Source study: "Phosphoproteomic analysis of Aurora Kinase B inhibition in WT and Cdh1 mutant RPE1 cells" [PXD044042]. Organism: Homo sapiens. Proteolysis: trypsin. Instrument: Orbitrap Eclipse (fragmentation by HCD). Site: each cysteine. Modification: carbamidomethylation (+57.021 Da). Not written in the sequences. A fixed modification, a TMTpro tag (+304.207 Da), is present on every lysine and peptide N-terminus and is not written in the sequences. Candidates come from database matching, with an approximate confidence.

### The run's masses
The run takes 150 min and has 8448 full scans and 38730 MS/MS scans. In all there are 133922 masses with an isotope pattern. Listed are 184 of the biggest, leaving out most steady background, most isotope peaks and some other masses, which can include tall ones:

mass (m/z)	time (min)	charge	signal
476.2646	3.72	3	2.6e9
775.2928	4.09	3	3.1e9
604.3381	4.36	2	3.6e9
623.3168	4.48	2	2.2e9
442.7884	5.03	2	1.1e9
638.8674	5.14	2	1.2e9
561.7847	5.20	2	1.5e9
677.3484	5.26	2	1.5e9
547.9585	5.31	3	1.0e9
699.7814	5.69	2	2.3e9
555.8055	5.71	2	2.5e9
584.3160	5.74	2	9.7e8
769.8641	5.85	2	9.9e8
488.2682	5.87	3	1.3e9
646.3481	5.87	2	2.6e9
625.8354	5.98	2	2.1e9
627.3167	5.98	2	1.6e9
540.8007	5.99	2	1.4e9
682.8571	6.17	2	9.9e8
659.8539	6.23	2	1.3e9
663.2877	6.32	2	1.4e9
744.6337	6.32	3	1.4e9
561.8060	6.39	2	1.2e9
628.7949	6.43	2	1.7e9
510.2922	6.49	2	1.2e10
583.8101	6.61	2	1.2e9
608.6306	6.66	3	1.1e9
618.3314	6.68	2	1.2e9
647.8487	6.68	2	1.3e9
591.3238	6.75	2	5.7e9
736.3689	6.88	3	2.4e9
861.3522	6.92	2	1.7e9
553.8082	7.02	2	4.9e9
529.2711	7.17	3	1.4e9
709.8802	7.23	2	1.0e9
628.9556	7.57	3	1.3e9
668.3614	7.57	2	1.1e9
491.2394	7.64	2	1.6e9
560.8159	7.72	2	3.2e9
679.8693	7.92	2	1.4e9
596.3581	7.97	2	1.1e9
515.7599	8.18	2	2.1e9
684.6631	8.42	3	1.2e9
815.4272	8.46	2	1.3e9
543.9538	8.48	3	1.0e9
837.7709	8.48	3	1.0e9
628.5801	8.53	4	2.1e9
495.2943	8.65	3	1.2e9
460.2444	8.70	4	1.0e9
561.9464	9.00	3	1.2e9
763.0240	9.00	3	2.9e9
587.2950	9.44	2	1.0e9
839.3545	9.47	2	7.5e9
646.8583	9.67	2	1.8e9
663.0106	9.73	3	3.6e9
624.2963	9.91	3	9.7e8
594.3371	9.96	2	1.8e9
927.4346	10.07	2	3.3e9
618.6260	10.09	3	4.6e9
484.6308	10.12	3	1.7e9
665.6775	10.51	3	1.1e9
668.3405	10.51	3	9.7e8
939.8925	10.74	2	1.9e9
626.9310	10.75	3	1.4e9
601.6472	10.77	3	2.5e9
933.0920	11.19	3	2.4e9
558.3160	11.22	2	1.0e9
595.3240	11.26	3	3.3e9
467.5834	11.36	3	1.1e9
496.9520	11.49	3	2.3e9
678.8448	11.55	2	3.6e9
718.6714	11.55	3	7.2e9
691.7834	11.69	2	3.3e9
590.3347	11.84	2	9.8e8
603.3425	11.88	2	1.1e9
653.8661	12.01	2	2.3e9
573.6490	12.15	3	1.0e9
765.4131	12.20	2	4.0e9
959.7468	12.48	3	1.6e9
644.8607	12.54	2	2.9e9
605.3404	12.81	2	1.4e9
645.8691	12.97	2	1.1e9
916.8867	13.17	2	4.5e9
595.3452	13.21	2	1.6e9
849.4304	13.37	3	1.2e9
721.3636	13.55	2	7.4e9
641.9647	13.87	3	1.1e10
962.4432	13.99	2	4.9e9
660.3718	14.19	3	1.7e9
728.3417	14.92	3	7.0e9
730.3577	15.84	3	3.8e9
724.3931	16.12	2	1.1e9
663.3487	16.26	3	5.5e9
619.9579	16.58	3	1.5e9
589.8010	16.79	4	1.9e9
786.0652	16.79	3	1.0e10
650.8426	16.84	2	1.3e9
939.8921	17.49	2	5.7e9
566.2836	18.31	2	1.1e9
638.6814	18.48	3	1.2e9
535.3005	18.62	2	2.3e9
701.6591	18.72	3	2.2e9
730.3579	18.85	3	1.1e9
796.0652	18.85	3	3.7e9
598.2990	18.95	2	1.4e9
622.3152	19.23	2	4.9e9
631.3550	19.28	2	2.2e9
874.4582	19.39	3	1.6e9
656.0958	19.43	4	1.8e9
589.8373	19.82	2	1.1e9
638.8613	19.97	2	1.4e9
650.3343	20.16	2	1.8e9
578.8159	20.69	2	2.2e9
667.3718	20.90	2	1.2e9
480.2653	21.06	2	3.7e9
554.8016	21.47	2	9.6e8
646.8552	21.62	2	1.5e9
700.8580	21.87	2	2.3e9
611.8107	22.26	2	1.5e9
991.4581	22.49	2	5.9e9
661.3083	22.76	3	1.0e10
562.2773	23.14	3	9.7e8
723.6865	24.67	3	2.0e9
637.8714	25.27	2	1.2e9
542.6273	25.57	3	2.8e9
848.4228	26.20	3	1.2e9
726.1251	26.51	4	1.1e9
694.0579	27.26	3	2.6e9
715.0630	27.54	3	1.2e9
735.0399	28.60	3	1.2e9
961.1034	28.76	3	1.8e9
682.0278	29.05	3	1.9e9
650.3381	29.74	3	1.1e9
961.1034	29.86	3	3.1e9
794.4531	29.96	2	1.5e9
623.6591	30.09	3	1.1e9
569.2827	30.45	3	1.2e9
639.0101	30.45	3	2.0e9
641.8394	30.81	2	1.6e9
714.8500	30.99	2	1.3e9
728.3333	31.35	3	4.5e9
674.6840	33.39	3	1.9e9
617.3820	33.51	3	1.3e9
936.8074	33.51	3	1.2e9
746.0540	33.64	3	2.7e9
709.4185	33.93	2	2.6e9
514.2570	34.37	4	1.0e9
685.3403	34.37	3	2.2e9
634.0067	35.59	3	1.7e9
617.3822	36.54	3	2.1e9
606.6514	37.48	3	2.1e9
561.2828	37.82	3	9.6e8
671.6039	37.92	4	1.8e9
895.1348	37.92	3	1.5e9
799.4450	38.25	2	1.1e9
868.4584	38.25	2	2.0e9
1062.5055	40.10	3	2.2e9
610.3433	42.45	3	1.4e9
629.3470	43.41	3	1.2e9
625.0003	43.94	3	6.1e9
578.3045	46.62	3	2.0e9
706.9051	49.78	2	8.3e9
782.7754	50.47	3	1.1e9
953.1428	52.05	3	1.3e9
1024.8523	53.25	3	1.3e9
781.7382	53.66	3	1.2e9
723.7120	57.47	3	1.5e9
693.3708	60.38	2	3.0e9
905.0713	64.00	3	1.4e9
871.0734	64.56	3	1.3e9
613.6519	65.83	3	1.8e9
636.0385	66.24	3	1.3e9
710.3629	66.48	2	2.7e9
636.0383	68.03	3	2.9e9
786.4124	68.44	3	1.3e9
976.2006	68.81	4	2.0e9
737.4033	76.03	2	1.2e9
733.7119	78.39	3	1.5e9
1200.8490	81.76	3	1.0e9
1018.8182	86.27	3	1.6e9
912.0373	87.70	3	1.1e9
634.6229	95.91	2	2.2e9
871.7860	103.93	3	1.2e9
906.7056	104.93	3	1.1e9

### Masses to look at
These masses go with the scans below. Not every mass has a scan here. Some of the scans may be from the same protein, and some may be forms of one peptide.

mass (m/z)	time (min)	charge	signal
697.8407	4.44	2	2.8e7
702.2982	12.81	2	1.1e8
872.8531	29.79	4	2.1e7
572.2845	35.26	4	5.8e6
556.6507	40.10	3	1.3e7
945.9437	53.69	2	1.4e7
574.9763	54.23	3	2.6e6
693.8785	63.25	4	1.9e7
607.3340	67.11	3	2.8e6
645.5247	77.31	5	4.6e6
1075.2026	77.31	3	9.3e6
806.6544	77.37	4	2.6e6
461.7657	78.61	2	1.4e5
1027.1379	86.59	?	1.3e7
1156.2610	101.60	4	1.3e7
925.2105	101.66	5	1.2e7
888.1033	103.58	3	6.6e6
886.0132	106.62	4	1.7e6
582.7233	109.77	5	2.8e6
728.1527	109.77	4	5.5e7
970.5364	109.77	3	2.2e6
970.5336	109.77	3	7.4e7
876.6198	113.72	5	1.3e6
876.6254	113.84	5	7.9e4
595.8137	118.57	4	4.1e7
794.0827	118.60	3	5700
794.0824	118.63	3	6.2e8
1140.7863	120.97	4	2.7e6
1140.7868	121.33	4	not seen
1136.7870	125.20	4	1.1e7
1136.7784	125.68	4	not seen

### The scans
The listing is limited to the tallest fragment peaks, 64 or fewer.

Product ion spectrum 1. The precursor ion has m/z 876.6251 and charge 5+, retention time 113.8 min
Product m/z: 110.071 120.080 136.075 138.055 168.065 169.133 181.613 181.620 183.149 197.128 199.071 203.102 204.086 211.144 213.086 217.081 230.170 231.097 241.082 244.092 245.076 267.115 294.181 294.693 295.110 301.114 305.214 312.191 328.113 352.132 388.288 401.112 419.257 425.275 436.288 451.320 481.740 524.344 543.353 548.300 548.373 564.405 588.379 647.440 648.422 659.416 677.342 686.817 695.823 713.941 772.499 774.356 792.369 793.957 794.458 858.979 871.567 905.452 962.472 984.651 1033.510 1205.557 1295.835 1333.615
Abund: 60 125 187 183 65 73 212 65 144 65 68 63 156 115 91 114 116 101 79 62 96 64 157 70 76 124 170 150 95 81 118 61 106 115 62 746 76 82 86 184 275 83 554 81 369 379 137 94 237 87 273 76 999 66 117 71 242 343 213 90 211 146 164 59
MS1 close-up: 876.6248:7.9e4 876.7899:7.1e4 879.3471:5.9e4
Labelled peaks:
ion	m/z
y1	451.320
y2	588.379
y2²⁺	294.693
y3	659.416
y4	772.499
y5	871.567
y5²⁺	436.288
y6	984.651
y7²⁺	543.353
y9	1295.835
y9²⁺	648.422
y10²⁺	713.941
y11²⁺	793.957
b1	419.257
b2	548.300
b3	677.342
b4	792.369
b5	905.452
b6	962.472
b7	1033.510
b9	1205.557
b10	1333.615
b4-H2O	774.356
int. PL-CO	183.149
int. TD-H2O	199.071
int. ET-CO	203.102
int. PL	211.144
int. ET-H2O	213.086
int. TD	217.081
int. ET	231.097
int. DQ	244.092
int. ED	245.076
int. M(+15.99)F-CO	267.115
int. PLT-H2O	294.181
int. M(+15.99)F	295.110
int. GDQ	301.114
int. PLT	312.191
int. M(+15.99)FG	352.132
int. PLTI	425.275
int. PLTIV	524.344
Imm-H	110.071
Imm-F	120.080
Imm-Y	136.075
intact tag	305.214
y11²⁺+i	794.458
Proposed sequence: NEEDIGAGDQGLM(+15.99)FGYATDETEECMPLTIVLAHK
Posterior probability: 98%

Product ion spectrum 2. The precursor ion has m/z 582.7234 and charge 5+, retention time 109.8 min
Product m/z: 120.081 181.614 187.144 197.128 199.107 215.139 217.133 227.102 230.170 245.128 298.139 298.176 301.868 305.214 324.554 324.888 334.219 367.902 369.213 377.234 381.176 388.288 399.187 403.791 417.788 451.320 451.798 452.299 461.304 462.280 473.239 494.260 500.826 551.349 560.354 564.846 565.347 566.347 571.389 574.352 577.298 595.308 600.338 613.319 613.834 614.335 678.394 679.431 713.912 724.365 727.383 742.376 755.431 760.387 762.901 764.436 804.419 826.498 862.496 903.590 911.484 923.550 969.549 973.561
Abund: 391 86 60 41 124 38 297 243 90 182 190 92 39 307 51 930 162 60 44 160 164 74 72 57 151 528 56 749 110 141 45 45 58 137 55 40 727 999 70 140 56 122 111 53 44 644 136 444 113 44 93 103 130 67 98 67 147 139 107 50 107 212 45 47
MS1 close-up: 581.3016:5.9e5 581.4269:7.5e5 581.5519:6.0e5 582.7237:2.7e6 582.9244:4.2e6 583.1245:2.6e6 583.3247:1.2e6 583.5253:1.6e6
Labelled peaks:
ion	m/z
y1	451.320
y2	566.347
y3	679.431
y4	826.498
y5	923.550
y5²⁺	462.280
b2²⁺	417.788
b5²⁺	614.335
b7²⁺	727.383
b8²⁺	762.901
b3-H3PO4	903.590
b3-H3PO4²⁺	452.299
b4-H3PO4²⁺	500.826
b5-H3PO4²⁺	565.347
b7-H3PO4²⁺	678.394
b8-H3PO4²⁺	713.912
b9-H3PO4²⁺	764.436
b9-H2O²⁺	804.419
b11-H2O²⁺	911.484
int. TL-CO	187.144
int. TL-H2O	197.128
int. PE-CO	199.107
int. TL	215.139
int. FP-CO	217.133
int. PE	227.102
int. FP	245.128
int. PEA	298.139
int. PEAT	399.187
int. PFLD	473.239
int. PEATLT	613.319
Imm-F	120.081
intact tag	305.214
Proposed sequence: PKS(+79.97)PEPEATLTFPFLDK
Posterior probability: 99%

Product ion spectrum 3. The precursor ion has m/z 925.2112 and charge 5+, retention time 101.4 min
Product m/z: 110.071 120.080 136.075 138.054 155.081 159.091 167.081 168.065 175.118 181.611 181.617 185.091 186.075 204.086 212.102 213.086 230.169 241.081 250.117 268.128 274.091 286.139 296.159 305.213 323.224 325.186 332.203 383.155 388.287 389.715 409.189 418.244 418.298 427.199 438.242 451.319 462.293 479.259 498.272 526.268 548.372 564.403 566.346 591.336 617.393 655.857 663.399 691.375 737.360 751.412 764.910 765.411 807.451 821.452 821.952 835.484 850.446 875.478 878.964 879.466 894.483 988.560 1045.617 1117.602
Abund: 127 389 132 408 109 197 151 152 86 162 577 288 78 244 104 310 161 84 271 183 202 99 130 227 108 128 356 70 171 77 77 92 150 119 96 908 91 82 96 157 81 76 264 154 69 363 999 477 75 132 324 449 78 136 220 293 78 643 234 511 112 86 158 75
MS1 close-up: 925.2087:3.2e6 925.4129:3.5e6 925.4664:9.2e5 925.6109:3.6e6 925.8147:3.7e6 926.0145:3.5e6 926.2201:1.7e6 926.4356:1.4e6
Labelled peaks:
ion	m/z
y1	451.319
y2	566.346
y3	663.399
y3²⁺	332.203
y4²⁺	389.715
y5	875.478
y5²⁺	438.242
y6	988.560
b3²⁺	462.293
b5²⁺	591.336
b6²⁺	655.857
b7²⁺	691.375
b8²⁺	764.910
b9²⁺	821.452
b10²⁺	878.964
int. DP-CO	185.091
int. DP	213.086
Imm-F	120.080
Imm-W	159.091
intact tag	305.213
b8²⁺+i	765.411
b9²⁺+i	821.952
Proposed sequence: AKDEEEAFLDWSDDDDDDDDGFDPS(+79.97)TLPDPDK
Posterior probability: 40%
Other contenders: AKDEEEAFLDWS(+79.97)DDDDDDDDGFDPSTLPDPDK [35%]; AKDEEEAFLDWSDDDDDDDDGFDPST(+79.97)LPDPDK [15%]
Too few site-determining ions to place the modification firmly.

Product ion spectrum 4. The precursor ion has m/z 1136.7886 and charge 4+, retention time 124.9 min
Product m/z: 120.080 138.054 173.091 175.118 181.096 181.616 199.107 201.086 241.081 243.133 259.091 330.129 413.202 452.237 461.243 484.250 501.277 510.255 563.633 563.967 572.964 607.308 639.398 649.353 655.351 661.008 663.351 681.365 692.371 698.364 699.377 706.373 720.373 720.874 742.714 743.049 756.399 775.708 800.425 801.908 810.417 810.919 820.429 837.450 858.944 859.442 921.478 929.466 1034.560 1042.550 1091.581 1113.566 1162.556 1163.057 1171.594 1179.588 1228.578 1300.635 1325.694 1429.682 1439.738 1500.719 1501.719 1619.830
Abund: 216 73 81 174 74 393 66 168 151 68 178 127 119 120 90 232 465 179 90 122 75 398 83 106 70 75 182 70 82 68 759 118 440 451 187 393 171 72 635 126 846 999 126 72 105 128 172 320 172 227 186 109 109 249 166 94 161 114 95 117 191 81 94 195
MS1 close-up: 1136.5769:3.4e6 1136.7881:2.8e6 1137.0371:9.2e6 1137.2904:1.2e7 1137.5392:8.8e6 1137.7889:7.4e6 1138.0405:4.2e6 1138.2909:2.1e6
Labelled peaks:
ion	m/z
y1	175.118
y4	501.277
y6	699.377
y7	800.425
y8	929.466
y9	1042.550
y10	1171.594
y11	1300.635
y12	1429.682
y13	1500.719
b4	692.371
b5	820.429
b6	921.478
b7	1034.560
b8	1091.581
b10	1325.694
b10²⁺	663.351
b11	1439.738
b11²⁺	720.373
b19²⁺	1162.556
y4-NH3	484.250
y6-H2O	681.365
b13-H3PO4	1619.830
b13-H3PO4²⁺	810.417
b14-H3PO4²⁺	858.944
b19-H3PO4²⁺	1113.566
int. AE-CO	173.091
int. TP-H2O	181.096
int. TP	199.107
int. AE	201.086
int. EE-H2O	241.081
int. EL	243.133
int. EE	259.091
int. AEE	330.129
int. PSLD	413.202
int. PPSLD	510.255
int. PPPSLD	607.308
Imm-F	120.080
b11²⁺+i	720.874
b13-H3PO4²⁺+i	810.919
b14-H3PO4²⁺+i	859.442
b19²⁺+i	1163.057
y13+i	1501.719
Proposed sequence: GLGCQTLGPHNPT(+79.97)PPPSLDMFAEELAEEELETPTPTQR
Posterior probability: 98%

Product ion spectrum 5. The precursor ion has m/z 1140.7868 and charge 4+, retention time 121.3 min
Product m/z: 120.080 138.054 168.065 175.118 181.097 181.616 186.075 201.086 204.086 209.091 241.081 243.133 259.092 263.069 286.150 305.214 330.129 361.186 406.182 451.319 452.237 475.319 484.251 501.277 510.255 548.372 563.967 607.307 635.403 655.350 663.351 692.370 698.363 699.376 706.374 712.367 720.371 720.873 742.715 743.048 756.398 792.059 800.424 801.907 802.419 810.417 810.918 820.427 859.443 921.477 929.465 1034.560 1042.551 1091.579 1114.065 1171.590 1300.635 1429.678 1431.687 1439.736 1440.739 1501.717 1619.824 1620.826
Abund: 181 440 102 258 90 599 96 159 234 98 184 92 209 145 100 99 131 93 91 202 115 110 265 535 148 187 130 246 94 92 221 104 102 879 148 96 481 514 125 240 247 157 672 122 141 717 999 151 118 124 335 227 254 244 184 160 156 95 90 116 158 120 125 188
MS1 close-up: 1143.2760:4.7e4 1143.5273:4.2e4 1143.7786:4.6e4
Compared with scan 4, the neutral mass is about 15.99 Da heavier. The peaks in common include scan 4's y4, y6, y7, y8, y9, y10, y11 and y12.
Labelled peaks:
ion	m/z
y1	175.118
y4	501.277
y6	699.376
y7	800.424
y8	929.465
y9	1042.551
y10	1171.590
y11	1300.635
y12	1429.678
b2	475.319
b4	692.370
b5	820.427
b6	921.477
b7	1034.560
b8	1091.579
b10²⁺	663.351
b11	1439.736
b11²⁺	720.371
y2-NH3	286.150
y4-NH3	484.251
b5-H2O	802.419
b13-H3PO4	1619.824
b13-H3PO4²⁺	810.417
int. AE	201.086
int. EE-H2O	241.081
int. EL	243.133
int. EE	259.092
int. DM(+15.99)	263.069
int. AEE	330.129
int. GPHN	406.182
int. PPSLD	510.255
int. PPPSLD	607.307
Imm-F	120.080
intact tag	305.214
b11²⁺+i	720.873
b13-H3PO4²⁺+i	810.918
b11+i	1440.739
b13-H3PO4+i	1620.826
Proposed sequence: GLGCQTLGPHNPT(+79.97)PPPSLDM(+15.99)FAEELAEEELETPTPTQR
Posterior probability: 85%

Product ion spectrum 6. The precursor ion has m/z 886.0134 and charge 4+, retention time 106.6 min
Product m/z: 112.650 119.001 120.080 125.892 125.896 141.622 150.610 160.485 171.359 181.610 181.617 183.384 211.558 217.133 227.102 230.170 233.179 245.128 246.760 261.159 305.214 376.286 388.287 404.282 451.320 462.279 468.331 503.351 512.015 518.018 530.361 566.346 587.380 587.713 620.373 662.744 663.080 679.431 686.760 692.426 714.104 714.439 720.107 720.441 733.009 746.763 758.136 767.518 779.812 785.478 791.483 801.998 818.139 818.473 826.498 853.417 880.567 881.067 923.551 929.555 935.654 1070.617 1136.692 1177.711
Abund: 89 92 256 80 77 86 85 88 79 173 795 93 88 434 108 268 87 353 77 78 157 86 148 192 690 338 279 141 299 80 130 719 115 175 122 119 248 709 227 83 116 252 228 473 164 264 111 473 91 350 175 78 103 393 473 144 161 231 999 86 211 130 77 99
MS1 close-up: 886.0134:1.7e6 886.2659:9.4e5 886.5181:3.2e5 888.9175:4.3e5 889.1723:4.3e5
Labelled peaks:
ion	m/z
y1	451.320
y2	566.346
y3	679.431
y4	826.498
y5	923.551
y5²⁺	462.279
y6	1070.617
b1	404.282
b2	503.351
b3	935.654
b3²⁺	468.331
b5²⁺	733.009
b8²⁺	929.555
b6-H3PO4²⁺	767.518
b8-H3PO4²⁺	880.567
a1	376.286
int. FP-CO	217.133
int. PE	227.102
int. FP	245.128
int. FL	261.159
int. KP	530.361
Imm-F	120.080
intact tag	305.214
b8-H3PO4²⁺+i	881.067
Proposed sequence: VVKPKS(+79.97)PEPEATLTFPFLDK at M+1
Posterior probability: 99%

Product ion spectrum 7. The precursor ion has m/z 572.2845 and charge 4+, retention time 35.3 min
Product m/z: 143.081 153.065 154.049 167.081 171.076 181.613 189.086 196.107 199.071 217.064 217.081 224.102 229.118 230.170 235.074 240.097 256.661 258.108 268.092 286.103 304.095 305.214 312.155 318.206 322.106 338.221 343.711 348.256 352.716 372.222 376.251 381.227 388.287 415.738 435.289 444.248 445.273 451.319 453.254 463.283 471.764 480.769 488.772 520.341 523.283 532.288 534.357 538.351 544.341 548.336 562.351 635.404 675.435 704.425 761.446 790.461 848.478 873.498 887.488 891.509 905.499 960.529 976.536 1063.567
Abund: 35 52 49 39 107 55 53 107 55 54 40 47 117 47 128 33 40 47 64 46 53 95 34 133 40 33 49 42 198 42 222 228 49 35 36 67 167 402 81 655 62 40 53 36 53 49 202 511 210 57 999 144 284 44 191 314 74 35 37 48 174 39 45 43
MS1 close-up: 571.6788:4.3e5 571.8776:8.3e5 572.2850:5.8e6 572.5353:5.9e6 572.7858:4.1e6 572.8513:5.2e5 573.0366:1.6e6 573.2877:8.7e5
Labelled peaks:
ion	m/z
y1	451.319
y2	538.351
y3	635.404
y3²⁺	318.206
b1	376.251
b2	463.283
b3	562.351
b4	675.435
b5	790.461
b6	891.509
y2-H2O	520.341
y4-H3PO4	704.425
y4-H3PO4²⁺	352.716
y5-H3PO4	761.446
y5-H3PO4²⁺	381.227
y6-H3PO4	848.478
y7-H3PO4	905.499
y7-H3PO4²⁺	453.254
y8-H3PO4	976.536
y8-H3PO4²⁺	488.772
y9-H3PO4	1063.567
y9-H3PO4²⁺	532.288
b2-H2O	445.273
b3-H2O	544.341
b6-H2O	873.498
b7-H2O	960.529
a1	348.256
a2	435.289
a3	534.357
int. TS-H2O	171.076
int. TS	189.086
int. DT-H2O	199.071
int. SM(+15.99)-H2O	217.064
int. DT	217.081
int. LD	229.118
int. SM(+15.99)	235.074
int. SM(+15.99)S-H2O	304.095
int. SM(+15.99)S	322.106
intact tag	305.214
Proposed sequence: ASVLDTSM(+15.99)SAGSGS(+79.97)PSK
Posterior probability: 99%

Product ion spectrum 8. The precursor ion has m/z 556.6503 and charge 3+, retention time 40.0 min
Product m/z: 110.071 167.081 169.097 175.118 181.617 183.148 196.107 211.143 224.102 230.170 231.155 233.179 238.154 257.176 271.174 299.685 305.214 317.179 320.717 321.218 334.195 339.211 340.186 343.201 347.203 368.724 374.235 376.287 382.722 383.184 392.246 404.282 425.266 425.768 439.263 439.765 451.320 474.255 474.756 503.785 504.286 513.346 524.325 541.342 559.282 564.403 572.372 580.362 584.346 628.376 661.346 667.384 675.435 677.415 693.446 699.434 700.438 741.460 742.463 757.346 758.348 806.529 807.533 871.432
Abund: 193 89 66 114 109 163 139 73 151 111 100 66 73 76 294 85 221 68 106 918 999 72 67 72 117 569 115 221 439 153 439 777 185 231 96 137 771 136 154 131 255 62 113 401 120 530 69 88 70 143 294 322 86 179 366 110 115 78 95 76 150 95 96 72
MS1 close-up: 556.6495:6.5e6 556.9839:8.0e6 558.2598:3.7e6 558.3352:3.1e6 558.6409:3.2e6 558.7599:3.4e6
Labelled peaks:
ion	m/z
y1	451.320
y2	564.403
y3	693.446
y4	806.529
b1	404.282
b2	541.342
b2²⁺	271.174
b3²⁺	299.685
b4²⁺	383.184
y3-H2O	675.435
b4-H3PO4	667.384
b4-H3PO4²⁺	334.195
b5-H3PO4²⁺	382.722
b6-H3PO4²⁺	439.263
b7-H3PO4²⁺	503.785
a1	376.287
a2	513.346
int. PL-CO	183.148
int. PL	211.143
int. PLE	340.186
Imm-H	110.071
intact tag	305.214
y4+i	807.533
Proposed sequence: VHGS(+79.97)PLELK
Posterior probability: 99%

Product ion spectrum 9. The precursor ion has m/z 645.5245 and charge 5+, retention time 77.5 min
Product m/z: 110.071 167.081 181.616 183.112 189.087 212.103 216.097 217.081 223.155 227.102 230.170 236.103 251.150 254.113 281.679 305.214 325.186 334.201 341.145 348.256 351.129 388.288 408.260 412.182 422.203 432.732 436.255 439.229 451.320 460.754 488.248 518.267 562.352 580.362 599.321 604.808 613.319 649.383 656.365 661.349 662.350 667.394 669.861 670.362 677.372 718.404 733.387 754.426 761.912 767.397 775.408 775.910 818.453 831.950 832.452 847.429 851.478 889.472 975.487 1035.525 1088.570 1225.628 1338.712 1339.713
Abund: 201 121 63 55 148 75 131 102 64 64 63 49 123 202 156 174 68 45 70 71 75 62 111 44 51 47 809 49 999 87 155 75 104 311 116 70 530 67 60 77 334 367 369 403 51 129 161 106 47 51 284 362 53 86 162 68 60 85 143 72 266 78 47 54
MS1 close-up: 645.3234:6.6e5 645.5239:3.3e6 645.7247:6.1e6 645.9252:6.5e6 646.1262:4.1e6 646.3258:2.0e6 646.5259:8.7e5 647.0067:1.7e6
Labelled peaks:
ion	m/z
y1	451.320
y2	580.362
y3	667.394
y3²⁺	334.201
y4	754.426
y5	851.478
b1	436.255
b3	662.350
b4	733.387
b5	847.429
b6	975.487
b7	1088.570
b8	1225.628
b8²⁺	613.319
b9	1338.712
b9²⁺	669.861
b11²⁺	775.408
b12²⁺	831.950
y2-H2O	562.352
y2-H2O²⁺	281.679
y3-H2O	649.383
y6-H3PO4²⁺	460.754
y7-H3PO4	1035.525
y7-H3PO4²⁺	518.267
b8-NH3²⁺	604.808
b9-NH3²⁺	661.349
a1	408.260
int. SE-CO	189.087
int. PN	212.103
int. SQ	216.097
int. SE	217.081
int. LH-CO	223.155
int. PE	227.102
int. LH	251.150
int. LPN	325.186
int. PEAN	412.182
int. PNLN	439.229
Imm-H	110.071
intact tag	305.214
b9²⁺+i	670.362
b11²⁺+i	775.910
b12²⁺+i	832.452
b9+i	1339.713
Proposed sequence: MPEANQLHLPNLNSQVDS(+79.97)PSSEK
Posterior probability: 99%

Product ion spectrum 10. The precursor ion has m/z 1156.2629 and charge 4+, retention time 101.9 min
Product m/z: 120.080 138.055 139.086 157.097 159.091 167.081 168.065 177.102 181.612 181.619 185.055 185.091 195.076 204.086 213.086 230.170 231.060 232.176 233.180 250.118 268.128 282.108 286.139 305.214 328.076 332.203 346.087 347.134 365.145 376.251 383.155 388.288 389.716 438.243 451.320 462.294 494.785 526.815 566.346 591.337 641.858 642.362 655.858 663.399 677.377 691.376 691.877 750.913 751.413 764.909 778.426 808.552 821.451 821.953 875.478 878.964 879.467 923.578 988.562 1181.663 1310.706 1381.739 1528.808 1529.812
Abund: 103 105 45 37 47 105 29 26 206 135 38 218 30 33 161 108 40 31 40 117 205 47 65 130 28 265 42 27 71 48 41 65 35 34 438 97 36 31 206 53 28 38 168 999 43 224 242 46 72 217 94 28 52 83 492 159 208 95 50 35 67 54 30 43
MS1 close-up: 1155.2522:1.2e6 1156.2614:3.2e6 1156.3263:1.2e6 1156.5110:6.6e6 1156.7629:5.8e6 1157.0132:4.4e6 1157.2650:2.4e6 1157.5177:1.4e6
Labelled peaks:
ion	m/z
y1	451.320
y2	566.346
y3	663.399
y3²⁺	332.203
y4	778.426
y4²⁺	389.716
y5	875.478
y5²⁺	438.243
y6	988.562
y6²⁺	494.785
b1	376.251
b2	808.552
b3	923.578
b3²⁺	462.294
b4²⁺	526.815
b5	1181.663
b5²⁺	591.337
b6	1310.706
b6²⁺	655.858
b7	1381.739
b7²⁺	691.376
b8	1528.808
b8²⁺	764.909
b9²⁺	821.451
b10²⁺	878.964
int. PS-CO	157.097
int. PS-H2O	167.081
int. PS	185.091
int. DP	213.086
int. DD	231.060
int. PST-H2O	268.128
int. PST	286.139
int. DDD	346.087
int. KDE	677.377
Imm-F	120.080
Imm-W	159.091
intact tag	305.214
b7²⁺+i	691.877
b9²⁺+i	821.953
b10²⁺+i	879.467
b8+i	1529.812
Proposed sequence: AKDEEEAFLDWS(+79.97)DDDDDDDDGFDPSTLPDPDK
Posterior probability: 50%
Other contenders: AKDEEEAFLDWSDDDDDDDDGFDPS(+79.97)TLPDPDK [30%]; AKDEEEAFLDWSDDDDDDDDGFDPST(+79.97)LPDPDK [15%]
Too few site-determining ions to place the modification firmly.

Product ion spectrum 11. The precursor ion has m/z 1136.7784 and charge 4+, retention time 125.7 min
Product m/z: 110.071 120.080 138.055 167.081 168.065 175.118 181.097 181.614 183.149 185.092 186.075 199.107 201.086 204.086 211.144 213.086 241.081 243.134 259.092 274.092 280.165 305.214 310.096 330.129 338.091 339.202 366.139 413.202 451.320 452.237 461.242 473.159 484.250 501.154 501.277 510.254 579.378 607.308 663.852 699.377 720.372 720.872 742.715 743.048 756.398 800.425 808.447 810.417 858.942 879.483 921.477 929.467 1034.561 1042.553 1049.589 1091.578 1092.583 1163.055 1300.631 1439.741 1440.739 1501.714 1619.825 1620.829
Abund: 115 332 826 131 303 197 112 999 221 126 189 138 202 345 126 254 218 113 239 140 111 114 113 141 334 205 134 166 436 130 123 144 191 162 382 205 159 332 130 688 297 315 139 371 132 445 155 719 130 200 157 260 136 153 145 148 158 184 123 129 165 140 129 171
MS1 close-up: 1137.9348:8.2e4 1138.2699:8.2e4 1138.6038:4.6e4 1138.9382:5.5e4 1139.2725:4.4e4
Same precursor as scan 4. Recurring here: that scan's b11²⁺, y1, y4, y6, y7, y8, y9 and y11.
Labelled peaks:
ion	m/z
y1	175.118
y4	501.277
y6	699.377
y7	800.425
y8	929.467
y9	1042.553
y11	1300.631
b6	921.477
b7	1034.561
b8	1091.578
b11	1439.741
b11²⁺	720.372
y4-NH3	484.250
b13-H3PO4	1619.825
b13-H3PO4²⁺	810.417
b14-H3PO4²⁺	858.942
int. AEE	330.129
int. PSLD	413.202
int. PPSLD	510.254
int. PPPSLD	607.308
Imm-H	110.071
Imm-F	120.080
intact tag	305.214
b11²⁺+i	720.872
b8+i	1092.583
b11+i	1440.739
b13-H3PO4+i	1620.829
Proposed sequence: GLGCQTLGPHNPT(+79.97)PPPSLDMFAEELAEEELETPTPTQR
Posterior probability: 90%

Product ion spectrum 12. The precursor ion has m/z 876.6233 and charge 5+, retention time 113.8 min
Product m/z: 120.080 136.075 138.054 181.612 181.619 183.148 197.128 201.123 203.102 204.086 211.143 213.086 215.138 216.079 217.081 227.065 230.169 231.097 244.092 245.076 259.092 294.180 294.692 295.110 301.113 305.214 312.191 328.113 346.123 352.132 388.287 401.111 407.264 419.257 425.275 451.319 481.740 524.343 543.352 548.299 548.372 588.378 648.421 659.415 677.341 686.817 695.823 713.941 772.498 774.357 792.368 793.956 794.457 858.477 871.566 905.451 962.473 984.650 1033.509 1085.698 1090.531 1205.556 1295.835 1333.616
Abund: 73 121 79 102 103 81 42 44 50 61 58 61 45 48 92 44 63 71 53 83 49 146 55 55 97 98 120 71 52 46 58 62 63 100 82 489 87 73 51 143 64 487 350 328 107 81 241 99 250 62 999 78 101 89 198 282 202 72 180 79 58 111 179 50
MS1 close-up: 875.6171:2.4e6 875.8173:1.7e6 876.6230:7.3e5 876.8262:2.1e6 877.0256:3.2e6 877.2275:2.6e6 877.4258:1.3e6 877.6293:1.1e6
The same precursor as scan 1 and at about the same time. Shared peaks include that scan's y4, y5, y6, y7²⁺, y9, y9²⁺, y10²⁺ and y11²⁺.
Labelled peaks:
ion	m/z
y1	451.319
y2	588.378
y2²⁺	294.692
y3	659.415
y4	772.498
y5	871.566
y6	984.650
y7	1085.698
y7²⁺	543.352
y9	1295.835
y9²⁺	648.421
y10²⁺	713.941
y11²⁺	793.956
y12²⁺	858.477
b1	419.257
b2	548.299
b3	677.341
b4	792.368
b5	905.451
b6	962.473
b7	1033.509
b8	1090.531
b9	1205.556
b10	1333.616
b4-H2O	774.357
int. PL-CO	183.148
int. LT-H2O	197.128
int. ET-CO	203.102
int. PL	211.143
int. ET-H2O	213.086
int. LT	215.138
int. TD	217.081
int. ED-H2O	227.065
int. ET	231.097
int. DQ	244.092
int. ED	245.076
int. EE	259.092
int. PLT-H2O	294.180
int. M(+15.99)F	295.110
int. GDQ	301.113
int. PLT	312.191
int. TDE-H2O	328.113
int. TDE	346.123
int. M(+15.99)FG	352.132
int. PLTI	425.275
int. PLTIV	524.343
Imm-F	120.080
Imm-Y	136.075
intact tag	305.214
y11²⁺+i	794.457
Proposed sequence: NEEDIGAGDQGLM(+15.99)FGYATDETEECMPLTIVLAHK
Posterior probability: 99%

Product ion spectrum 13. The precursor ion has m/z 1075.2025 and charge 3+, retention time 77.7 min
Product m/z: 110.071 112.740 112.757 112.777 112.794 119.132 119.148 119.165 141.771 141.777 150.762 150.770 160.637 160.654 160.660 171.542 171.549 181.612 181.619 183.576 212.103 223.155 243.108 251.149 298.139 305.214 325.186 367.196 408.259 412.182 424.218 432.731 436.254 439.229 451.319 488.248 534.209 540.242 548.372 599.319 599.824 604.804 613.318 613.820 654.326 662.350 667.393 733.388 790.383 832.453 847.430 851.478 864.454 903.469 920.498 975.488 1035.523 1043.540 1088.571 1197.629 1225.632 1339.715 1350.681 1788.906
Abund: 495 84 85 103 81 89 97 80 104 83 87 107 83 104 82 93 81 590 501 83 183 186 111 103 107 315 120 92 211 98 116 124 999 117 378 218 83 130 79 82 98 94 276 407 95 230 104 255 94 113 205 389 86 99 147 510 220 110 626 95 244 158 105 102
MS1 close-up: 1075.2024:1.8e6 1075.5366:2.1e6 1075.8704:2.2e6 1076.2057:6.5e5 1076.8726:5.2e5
Same neutral mass as scan 9, in a different charge state and at about the same time. Recurring here: that scan's b5, b6, b7, b8, b8²⁺, y1, y3 and y5.
Labelled peaks:
ion	m/z
y1	451.319
y3	667.393
y5	851.478
b1	436.254
b3	662.350
b4	733.388
b5	847.430
b6	975.488
b7	1088.571
b8	1225.632
b8²⁺	613.318
y6-H3PO4	920.498
y7-H3PO4	1035.523
b8-NH3²⁺	604.804
a1	408.259
a8	1197.629
int. PN	212.103
int. LH-CO	223.155
int. NQ	243.108
int. LH	251.149
int. PEA	298.139
int. LPN	325.186
int. PEAN	412.182
int. PNLN	439.229
int. PEANQ	540.242
Imm-H	110.071
intact tag	305.214
b8²⁺+i	613.820
Proposed sequence: MPEANQLHLPNLNSQVDS(+79.97)PSSEK
Posterior probability: 99%

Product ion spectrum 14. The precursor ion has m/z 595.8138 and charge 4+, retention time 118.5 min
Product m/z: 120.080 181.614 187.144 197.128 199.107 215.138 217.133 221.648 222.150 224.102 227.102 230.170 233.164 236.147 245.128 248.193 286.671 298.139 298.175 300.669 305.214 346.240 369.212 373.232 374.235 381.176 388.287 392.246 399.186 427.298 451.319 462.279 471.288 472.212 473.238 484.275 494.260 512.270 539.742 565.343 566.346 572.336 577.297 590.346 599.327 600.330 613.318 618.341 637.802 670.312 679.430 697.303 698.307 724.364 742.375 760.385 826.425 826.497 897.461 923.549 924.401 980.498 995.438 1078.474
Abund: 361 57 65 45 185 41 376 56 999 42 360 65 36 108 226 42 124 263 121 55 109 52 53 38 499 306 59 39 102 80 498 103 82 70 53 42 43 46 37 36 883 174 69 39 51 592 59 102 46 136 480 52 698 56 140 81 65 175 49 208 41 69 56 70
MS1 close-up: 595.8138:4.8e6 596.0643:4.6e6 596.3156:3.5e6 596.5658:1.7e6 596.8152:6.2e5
Compared with scan 2, the neutral mass is about 529.35 Da lighter. Shared peaks include scan 2's y1, y2, y3, y4, y5 and y5²⁺.
Labelled peaks:
ion	m/z
y1	451.319
y2	566.346
y3	679.430
y4	826.497
y5	923.549
y5²⁺	462.279
b1	472.212
b3	698.307
b5	924.401
b6	995.438
b2-H3PO4	471.288
b3-H3PO4	600.330
b5-H3PO4	826.425
b6-H3PO4	897.461
b7-H2O	1078.474
a3	670.312
int. TL-CO	187.144
int. TL-H2O	197.128
int. PE-CO	199.107
int. TL	215.138
int. FP-CO	217.133
int. PE	227.102
int. FP	245.128
int. PEA	298.139
int. PEAT	399.186
int. PFLD	473.238
int. PEATL	512.270
int. PEATLT	613.318
Imm-F	120.080
intact tag	305.214
Proposed sequence: S(+79.97)PEPEATLTFPFLDK
Posterior probability: 99%

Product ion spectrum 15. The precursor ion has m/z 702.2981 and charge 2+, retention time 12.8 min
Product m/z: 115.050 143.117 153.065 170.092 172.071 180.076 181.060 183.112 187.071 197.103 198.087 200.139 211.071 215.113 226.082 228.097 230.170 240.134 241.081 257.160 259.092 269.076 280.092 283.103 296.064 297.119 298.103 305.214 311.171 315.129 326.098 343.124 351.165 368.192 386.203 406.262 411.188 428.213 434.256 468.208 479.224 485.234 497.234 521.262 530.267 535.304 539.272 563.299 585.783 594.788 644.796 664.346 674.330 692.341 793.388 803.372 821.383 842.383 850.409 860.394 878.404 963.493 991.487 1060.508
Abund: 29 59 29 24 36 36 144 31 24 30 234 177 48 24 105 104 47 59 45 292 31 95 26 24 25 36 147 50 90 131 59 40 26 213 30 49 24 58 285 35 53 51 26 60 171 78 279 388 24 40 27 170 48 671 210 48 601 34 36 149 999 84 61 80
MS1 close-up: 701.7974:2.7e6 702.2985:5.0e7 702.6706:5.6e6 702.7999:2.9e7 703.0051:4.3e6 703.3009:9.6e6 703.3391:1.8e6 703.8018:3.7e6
Labelled peaks: no assignments
Proposed sequence: unidentified

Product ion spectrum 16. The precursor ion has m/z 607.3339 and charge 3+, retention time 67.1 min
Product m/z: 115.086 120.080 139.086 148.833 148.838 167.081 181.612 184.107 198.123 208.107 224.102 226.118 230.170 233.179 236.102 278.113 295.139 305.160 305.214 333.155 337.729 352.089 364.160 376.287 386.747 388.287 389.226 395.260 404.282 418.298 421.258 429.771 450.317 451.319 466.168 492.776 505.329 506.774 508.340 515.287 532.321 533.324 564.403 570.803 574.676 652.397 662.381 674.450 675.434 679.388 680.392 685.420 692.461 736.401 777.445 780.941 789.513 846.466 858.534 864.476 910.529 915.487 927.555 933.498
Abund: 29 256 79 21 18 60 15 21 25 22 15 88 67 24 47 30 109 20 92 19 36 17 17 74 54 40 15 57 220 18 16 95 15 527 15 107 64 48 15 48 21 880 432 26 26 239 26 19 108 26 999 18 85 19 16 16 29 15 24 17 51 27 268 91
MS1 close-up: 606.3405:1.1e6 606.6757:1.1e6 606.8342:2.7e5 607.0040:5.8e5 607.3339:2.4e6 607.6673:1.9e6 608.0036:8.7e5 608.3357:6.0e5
Labelled peaks:
ion	m/z
y1	451.319
y2	564.403
y3	692.461
y4	789.513
y4²⁺	395.260
y7²⁺	570.803
b1	404.282
b2	533.324
b3	680.392
b4	777.445
b5	864.476
y3-H2O	674.450
y3-NH3	675.434
y4-NH3²⁺	386.747
y5-H3PO4	858.534
y5-H3PO4²⁺	429.771
b3-H2O	662.381
b5-H2O	846.466
b6-H3PO4	933.498
a1	376.287
a2	505.329
a3	652.397
precursor-H3PO4³⁺	574.676
int. PQ-CO	198.123
int. PQ	226.118
int. PSS(+79.97)	352.089
Imm-F	120.080
intact tag	305.214
Proposed sequence: VEFPSS(+79.97)PQLK
Posterior probability: 99%

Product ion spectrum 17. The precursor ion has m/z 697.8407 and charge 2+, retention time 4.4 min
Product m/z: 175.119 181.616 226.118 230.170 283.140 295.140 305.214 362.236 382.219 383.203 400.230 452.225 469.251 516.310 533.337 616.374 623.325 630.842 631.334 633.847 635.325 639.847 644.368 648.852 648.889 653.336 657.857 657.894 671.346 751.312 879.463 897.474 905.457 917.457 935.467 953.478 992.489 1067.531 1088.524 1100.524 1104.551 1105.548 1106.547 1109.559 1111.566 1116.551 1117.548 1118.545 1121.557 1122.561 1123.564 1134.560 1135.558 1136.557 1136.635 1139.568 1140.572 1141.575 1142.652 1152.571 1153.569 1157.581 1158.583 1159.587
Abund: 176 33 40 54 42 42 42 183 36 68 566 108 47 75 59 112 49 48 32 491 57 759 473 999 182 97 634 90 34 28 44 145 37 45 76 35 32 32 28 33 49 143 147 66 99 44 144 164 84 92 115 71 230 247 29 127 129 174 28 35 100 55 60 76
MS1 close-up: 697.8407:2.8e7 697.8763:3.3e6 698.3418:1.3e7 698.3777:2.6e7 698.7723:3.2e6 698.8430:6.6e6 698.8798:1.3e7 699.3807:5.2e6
Labelled peaks:
ion	m/z
y1	175.119
y3	400.230
y6	751.312
b1	362.236
b3	516.310
b4	644.368
y3-H2O	382.219
y3-NH3	383.203
y4-H3PO4	469.251
y6-H3PO4	653.336
y9-H3PO4	935.467
b7-H3PO4	897.474
a4	616.374
precursor-H3PO4²⁺	648.852
int. PGQ	283.140
intact tag	305.214
Proposed sequence: GPGQPSS(+79.97)PQR
Posterior probability: 98%

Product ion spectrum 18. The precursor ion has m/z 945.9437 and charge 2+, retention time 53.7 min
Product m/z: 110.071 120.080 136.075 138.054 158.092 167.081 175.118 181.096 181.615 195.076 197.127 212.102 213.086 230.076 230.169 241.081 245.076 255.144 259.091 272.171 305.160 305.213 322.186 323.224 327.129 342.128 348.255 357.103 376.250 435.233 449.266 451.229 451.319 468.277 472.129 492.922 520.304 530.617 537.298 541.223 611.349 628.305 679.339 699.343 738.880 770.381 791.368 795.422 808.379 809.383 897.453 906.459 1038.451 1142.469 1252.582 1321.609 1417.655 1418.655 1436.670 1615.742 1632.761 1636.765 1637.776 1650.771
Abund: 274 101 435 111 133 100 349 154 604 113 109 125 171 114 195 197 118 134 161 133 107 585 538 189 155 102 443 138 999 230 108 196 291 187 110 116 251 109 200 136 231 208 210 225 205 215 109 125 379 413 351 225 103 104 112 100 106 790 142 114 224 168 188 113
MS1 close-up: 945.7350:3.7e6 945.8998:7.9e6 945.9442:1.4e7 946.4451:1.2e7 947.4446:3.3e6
Labelled peaks:
ion	m/z
y1	175.118
y2	322.186
y3	451.229
y5	679.339
y6	808.379
b1	376.250
y1-NH3	158.092
y2-NH3	305.160
y12-H3PO4	1417.655
a1	348.255
Imm-F	120.080
intact tag	305.213
Proposed sequence: APSLT(+79.97)NDEVEEFR
Posterior probability: 55%
Other contenders: APS(+79.97)LTNDEVEEFR [45%]
Too few site-determining ions to place the modification firmly.

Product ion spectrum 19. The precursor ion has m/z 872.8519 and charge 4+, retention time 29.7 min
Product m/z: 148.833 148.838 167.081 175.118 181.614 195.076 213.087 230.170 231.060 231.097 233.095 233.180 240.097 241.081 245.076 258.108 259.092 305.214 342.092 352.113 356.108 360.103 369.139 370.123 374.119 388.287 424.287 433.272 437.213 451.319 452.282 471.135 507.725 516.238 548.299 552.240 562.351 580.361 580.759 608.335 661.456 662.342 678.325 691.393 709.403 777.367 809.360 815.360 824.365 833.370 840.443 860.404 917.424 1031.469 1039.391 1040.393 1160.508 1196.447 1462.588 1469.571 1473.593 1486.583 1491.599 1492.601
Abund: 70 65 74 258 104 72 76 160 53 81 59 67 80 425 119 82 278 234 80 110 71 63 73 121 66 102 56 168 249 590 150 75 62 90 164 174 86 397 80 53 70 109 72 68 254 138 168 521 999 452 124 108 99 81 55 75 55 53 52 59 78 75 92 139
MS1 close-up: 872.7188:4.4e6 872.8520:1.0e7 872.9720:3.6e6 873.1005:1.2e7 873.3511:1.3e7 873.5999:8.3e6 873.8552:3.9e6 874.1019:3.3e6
Labelled peaks:
ion	m/z
y1	451.319
y2	580.361
y3	709.403
y4	840.443
b1	433.272
b2	548.299
b3	662.342
b4	777.367
y2-H2O	562.351
y3-H2O	691.393
b5-H3PO4	860.404
b6-H3PO4	917.424
b7-H3PO4	1031.469
b8-H3PO4	1160.508
int. EDD-H2O	342.092
int. EED-H2O	356.108
int. EDD	360.103
int. EED	374.119
intact tag	305.214
Proposed sequence: QDNDT(+79.97)GNEEQEEEEDDEEEMEEK
Posterior probability: 99%

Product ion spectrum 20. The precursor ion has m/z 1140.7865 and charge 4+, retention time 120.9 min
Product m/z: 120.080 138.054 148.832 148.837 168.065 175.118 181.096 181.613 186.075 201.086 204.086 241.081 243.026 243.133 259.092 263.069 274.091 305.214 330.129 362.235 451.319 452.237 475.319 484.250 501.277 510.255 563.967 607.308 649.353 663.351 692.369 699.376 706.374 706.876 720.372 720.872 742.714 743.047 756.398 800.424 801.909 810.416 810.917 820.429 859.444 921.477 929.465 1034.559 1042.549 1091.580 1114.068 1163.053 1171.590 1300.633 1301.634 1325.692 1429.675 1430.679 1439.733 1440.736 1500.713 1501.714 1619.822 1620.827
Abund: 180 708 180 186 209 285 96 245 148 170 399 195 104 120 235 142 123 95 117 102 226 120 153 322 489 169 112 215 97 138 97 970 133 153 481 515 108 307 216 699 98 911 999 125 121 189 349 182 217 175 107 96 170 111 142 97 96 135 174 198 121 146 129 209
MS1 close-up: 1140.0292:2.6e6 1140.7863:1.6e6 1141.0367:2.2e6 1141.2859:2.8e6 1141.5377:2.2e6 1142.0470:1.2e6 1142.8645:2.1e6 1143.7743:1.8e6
The same precursor as scan 5 and at about the same time. Shared peaks include that scan's y4, y6, y7, y8, y9, y10, y11 and y12.
Labelled peaks:
ion	m/z
y1	175.118
y4	501.277
y6	699.376
y7	800.424
y8	929.465
y9	1042.549
y10	1171.590
y11	1300.633
y12	1429.675
y13	1500.713
b1	362.235
b2	475.319
b4	692.369
b5	820.429
b6	921.477
b7	1034.559
b8	1091.580
b10	1325.692
b10²⁺	663.351
b11	1439.733
b11²⁺	720.372
y4-NH3	484.250
b13-H3PO4	1619.822
b13-H3PO4²⁺	810.416
int. AE	201.086
int. EE-H2O	241.081
int. EL	243.133
int. EE	259.092
int. DM(+15.99)	263.069
int. AEE	330.129
int. PPSLD	510.255
int. PPPSLD	607.308
Imm-F	120.080
intact tag	305.214
b11²⁺+i	720.872
b13-H3PO4²⁺+i	810.917
y11+i	1301.634
y12+i	1430.679
b11+i	1440.736
y13+i	1501.714
b13-H3PO4+i	1620.827
Proposed sequence: GLGCQTLGPHNPT(+79.97)PPPSLDM(+15.99)FAEELAEEELETPTPTQR
Posterior probability: 95%

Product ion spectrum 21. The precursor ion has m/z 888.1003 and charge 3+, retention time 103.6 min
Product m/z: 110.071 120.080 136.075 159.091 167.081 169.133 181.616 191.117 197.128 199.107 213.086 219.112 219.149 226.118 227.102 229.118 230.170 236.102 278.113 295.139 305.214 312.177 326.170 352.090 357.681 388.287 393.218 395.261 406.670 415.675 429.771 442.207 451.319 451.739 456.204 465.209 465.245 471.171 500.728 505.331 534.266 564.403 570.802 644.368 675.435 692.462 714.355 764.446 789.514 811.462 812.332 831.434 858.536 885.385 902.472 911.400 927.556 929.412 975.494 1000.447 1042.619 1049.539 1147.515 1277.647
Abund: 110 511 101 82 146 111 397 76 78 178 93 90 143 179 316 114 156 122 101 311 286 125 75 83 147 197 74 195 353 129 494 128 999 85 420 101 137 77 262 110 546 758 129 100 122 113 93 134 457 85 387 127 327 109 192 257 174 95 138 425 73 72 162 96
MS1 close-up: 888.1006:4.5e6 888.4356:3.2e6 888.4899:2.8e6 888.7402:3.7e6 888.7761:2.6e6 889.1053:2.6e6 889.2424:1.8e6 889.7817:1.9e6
Relative to scan 16, this peptide measures about 842.30 Da heavier. The peaks in common include scan 16's y1, y2, y3, y4, y4²⁺ and y7²⁺.
Labelled peaks:
ion	m/z
y1	451.319
y2	564.403
y3	692.462
y4	789.514
y4²⁺	395.261
y7²⁺	570.802
b1	465.245
b5	929.412
b6	1000.447
b7	1147.515
y3-NH3	675.435
y5-H3PO4	858.536
y5-H3PO4²⁺	429.771
y7-H3PO4	1042.619
b2-H3PO4	534.266
b4-H2O	812.332
b5-H3PO4	831.434
b5-H2O	911.400
b6-H3PO4	902.472
b7-H3PO4	1049.539
b9-H3PO4	1277.647
int. AF-CO	191.117
int. PT	199.107
int. AF	219.112
int. PQ	226.118
int. VE	229.118
int. PSS(+79.97)	352.090
Imm-F	120.080
intact tag	305.214
Proposed sequence: CS(+79.97)PTVAFVEFPSS(+79.97)PQLK
Posterior probability: 95%

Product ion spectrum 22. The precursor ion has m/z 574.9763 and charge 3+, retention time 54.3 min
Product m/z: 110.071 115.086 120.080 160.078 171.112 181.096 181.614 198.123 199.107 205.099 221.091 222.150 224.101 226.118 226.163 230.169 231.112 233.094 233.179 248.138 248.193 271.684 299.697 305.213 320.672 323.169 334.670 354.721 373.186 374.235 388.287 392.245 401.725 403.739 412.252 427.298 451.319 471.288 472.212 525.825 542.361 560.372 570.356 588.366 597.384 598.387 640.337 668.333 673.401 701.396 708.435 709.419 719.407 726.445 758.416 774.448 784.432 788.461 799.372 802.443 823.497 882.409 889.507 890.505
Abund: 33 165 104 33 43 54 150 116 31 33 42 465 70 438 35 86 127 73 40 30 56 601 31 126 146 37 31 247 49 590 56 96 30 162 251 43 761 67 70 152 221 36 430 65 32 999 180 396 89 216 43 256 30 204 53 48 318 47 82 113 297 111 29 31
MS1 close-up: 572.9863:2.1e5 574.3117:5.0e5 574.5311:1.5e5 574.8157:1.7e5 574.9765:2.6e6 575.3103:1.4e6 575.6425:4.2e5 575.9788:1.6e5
Labelled peaks:
ion	m/z
y1	451.319
y1²⁺	226.163
y2	598.387
y2²⁺	299.697
y3	726.445
y4	823.497
y4²⁺	412.252
b1	472.212
b3	668.333
b4	799.372
y3-H2O	708.435
y3-NH3	709.419
y4-NH3²⁺	403.739
b2-H3PO4	471.288
b3-H3PO4	570.356
b4-H3PO4	701.396
b5-H3PO4	802.443
b5-H2O	882.409
a3	640.337
int. TP-CO	171.112
int. TP-H2O	181.096
int. PQ-CO	198.123
int. TP	199.107
int. MT-CO	205.099
int. PQ	226.118
int. MT	233.094
int. PQF	373.186
Imm-F	120.080
intact tag	305.213
Proposed sequence: S(+79.97)PVMTPQFK
Posterior probability: 99%

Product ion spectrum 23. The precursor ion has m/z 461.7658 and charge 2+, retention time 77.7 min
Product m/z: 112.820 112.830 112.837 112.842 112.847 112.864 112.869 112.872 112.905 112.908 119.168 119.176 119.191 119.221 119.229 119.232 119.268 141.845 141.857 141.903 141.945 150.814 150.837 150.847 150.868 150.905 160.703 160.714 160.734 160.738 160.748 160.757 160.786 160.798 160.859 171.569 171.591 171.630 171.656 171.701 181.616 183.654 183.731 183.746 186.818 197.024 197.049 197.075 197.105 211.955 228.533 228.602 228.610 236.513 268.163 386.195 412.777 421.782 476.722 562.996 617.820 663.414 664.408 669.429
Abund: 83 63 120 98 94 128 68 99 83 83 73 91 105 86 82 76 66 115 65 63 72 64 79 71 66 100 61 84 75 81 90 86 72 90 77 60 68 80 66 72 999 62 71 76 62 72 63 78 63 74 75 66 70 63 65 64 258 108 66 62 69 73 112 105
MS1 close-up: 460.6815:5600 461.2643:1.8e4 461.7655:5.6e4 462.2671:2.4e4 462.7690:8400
Labelled peaks: no assignments
Proposed sequence: no confident match

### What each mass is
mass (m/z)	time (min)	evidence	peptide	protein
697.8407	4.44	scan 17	GPGQPSS(+79.97)PQR	CD2BP2
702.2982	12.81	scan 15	no label	-
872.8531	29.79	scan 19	QDNDT(+79.97)GNEEQEEEEDDEEEMEEK	DDX10
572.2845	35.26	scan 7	ASVLDTSM(+15.99)SAGSGS(+79.97)PSK	LIMCH1
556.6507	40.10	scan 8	VHGS(+79.97)PLELK	LIMCH1
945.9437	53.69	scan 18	APSLT(+79.97)NDEVEEFR (site uncertain)	DDX10
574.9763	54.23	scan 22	S(+79.97)PVMTPQFK	LIMCH1
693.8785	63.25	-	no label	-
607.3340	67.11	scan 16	VEFPSS(+79.97)PQLK	LIMCH1
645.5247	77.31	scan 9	MPEANQLHLPNLNSQVDS(+79.97)PSSEK	LIMCH1
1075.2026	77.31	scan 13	MPEANQLHLPNLNSQVDS(+79.97)PSSEK	LIMCH1
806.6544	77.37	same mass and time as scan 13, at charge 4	MPEANQLHLPNLNSQVDS(+79.97)PSSEK	LIMCH1
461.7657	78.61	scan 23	no label	-
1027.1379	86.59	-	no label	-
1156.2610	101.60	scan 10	AKDEEEAFLDWS(+79.97)DDDDDDDDGFDPSTLPDPDK (site uncertain)	DDX10
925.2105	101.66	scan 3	AKDEEEAFLDWSDDDDDDDDGFDPS(+79.97)TLPDPDK (site uncertain)	DDX10
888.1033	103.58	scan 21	CS(+79.97)PTVAFVEFPSS(+79.97)PQLK	LIMCH1
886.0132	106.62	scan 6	VVKPKS(+79.97)PEPEATLTFPFLDK at M+1	LIMCH1
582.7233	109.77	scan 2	PKS(+79.97)PEPEATLTFPFLDK	LIMCH1
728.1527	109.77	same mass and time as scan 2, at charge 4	PKS(+79.97)PEPEATLTFPFLDK	LIMCH1
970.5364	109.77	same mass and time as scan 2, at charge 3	PKS(+79.97)PEPEATLTFPFLDK	LIMCH1
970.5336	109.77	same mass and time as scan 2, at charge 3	PKS(+79.97)PEPEATLTFPFLDK	LIMCH1
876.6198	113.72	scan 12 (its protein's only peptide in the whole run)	NEEDIGAGDQGLM(+15.99)FGYATDETEECMPLTIVLAHK	MAT2A (rests on one peptide)
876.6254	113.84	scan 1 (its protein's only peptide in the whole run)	NEEDIGAGDQGLM(+15.99)FGYATDETEECMPLTIVLAHK	MAT2A (rests on one peptide)
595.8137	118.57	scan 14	S(+79.97)PEPEATLTFPFLDK	LIMCH1
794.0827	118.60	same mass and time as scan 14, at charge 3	S(+79.97)PEPEATLTFPFLDK	LIMCH1
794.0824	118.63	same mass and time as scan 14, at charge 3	S(+79.97)PEPEATLTFPFLDK	LIMCH1
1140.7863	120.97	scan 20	GLGCQTLGPHNPT(+79.97)PPPSLDM(+15.99)FAEELAEEELETPTPTQR	CD2BP2
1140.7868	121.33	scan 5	GLGCQTLGPHNPT(+79.97)PPPSLDM(+15.99)FAEELAEEELETPTPTQR	CD2BP2
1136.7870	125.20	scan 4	GLGCQTLGPHNPT(+79.97)PPPSLDMFAEELAEEELETPTPTQR	CD2BP2
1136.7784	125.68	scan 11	GLGCQTLGPHNPT(+79.97)PPPSLDMFAEELAEEELETPTPTQR	CD2BP2

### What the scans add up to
- Scans 2, 6, 7, 8, 9, 13, 14, 16, 21 and 22: 9 peptides of LIM and calponin homology domains-containing protein 1 (LIMCH1, Q9UPQ0). These scans cover residues 510-526, 598-606, 669-685 and 713-764 of its 1083 residues.
- Scans 3, 10, 18 and 19: 3 peptides of Probable ATP-dependent RNA helicase DDX10 (DDX10, Q13206). These scans cover residues 537-549, 573-595 and 769-800 of its 875 residues.
- Scans 4, 5, 11, 17 and 20: 2 peptides of CD2 antigen cytoplasmic tail-binding protein 2 (CD2BP2, O95400). These scans cover residues 189-198 and 231-268 of its 341 residues.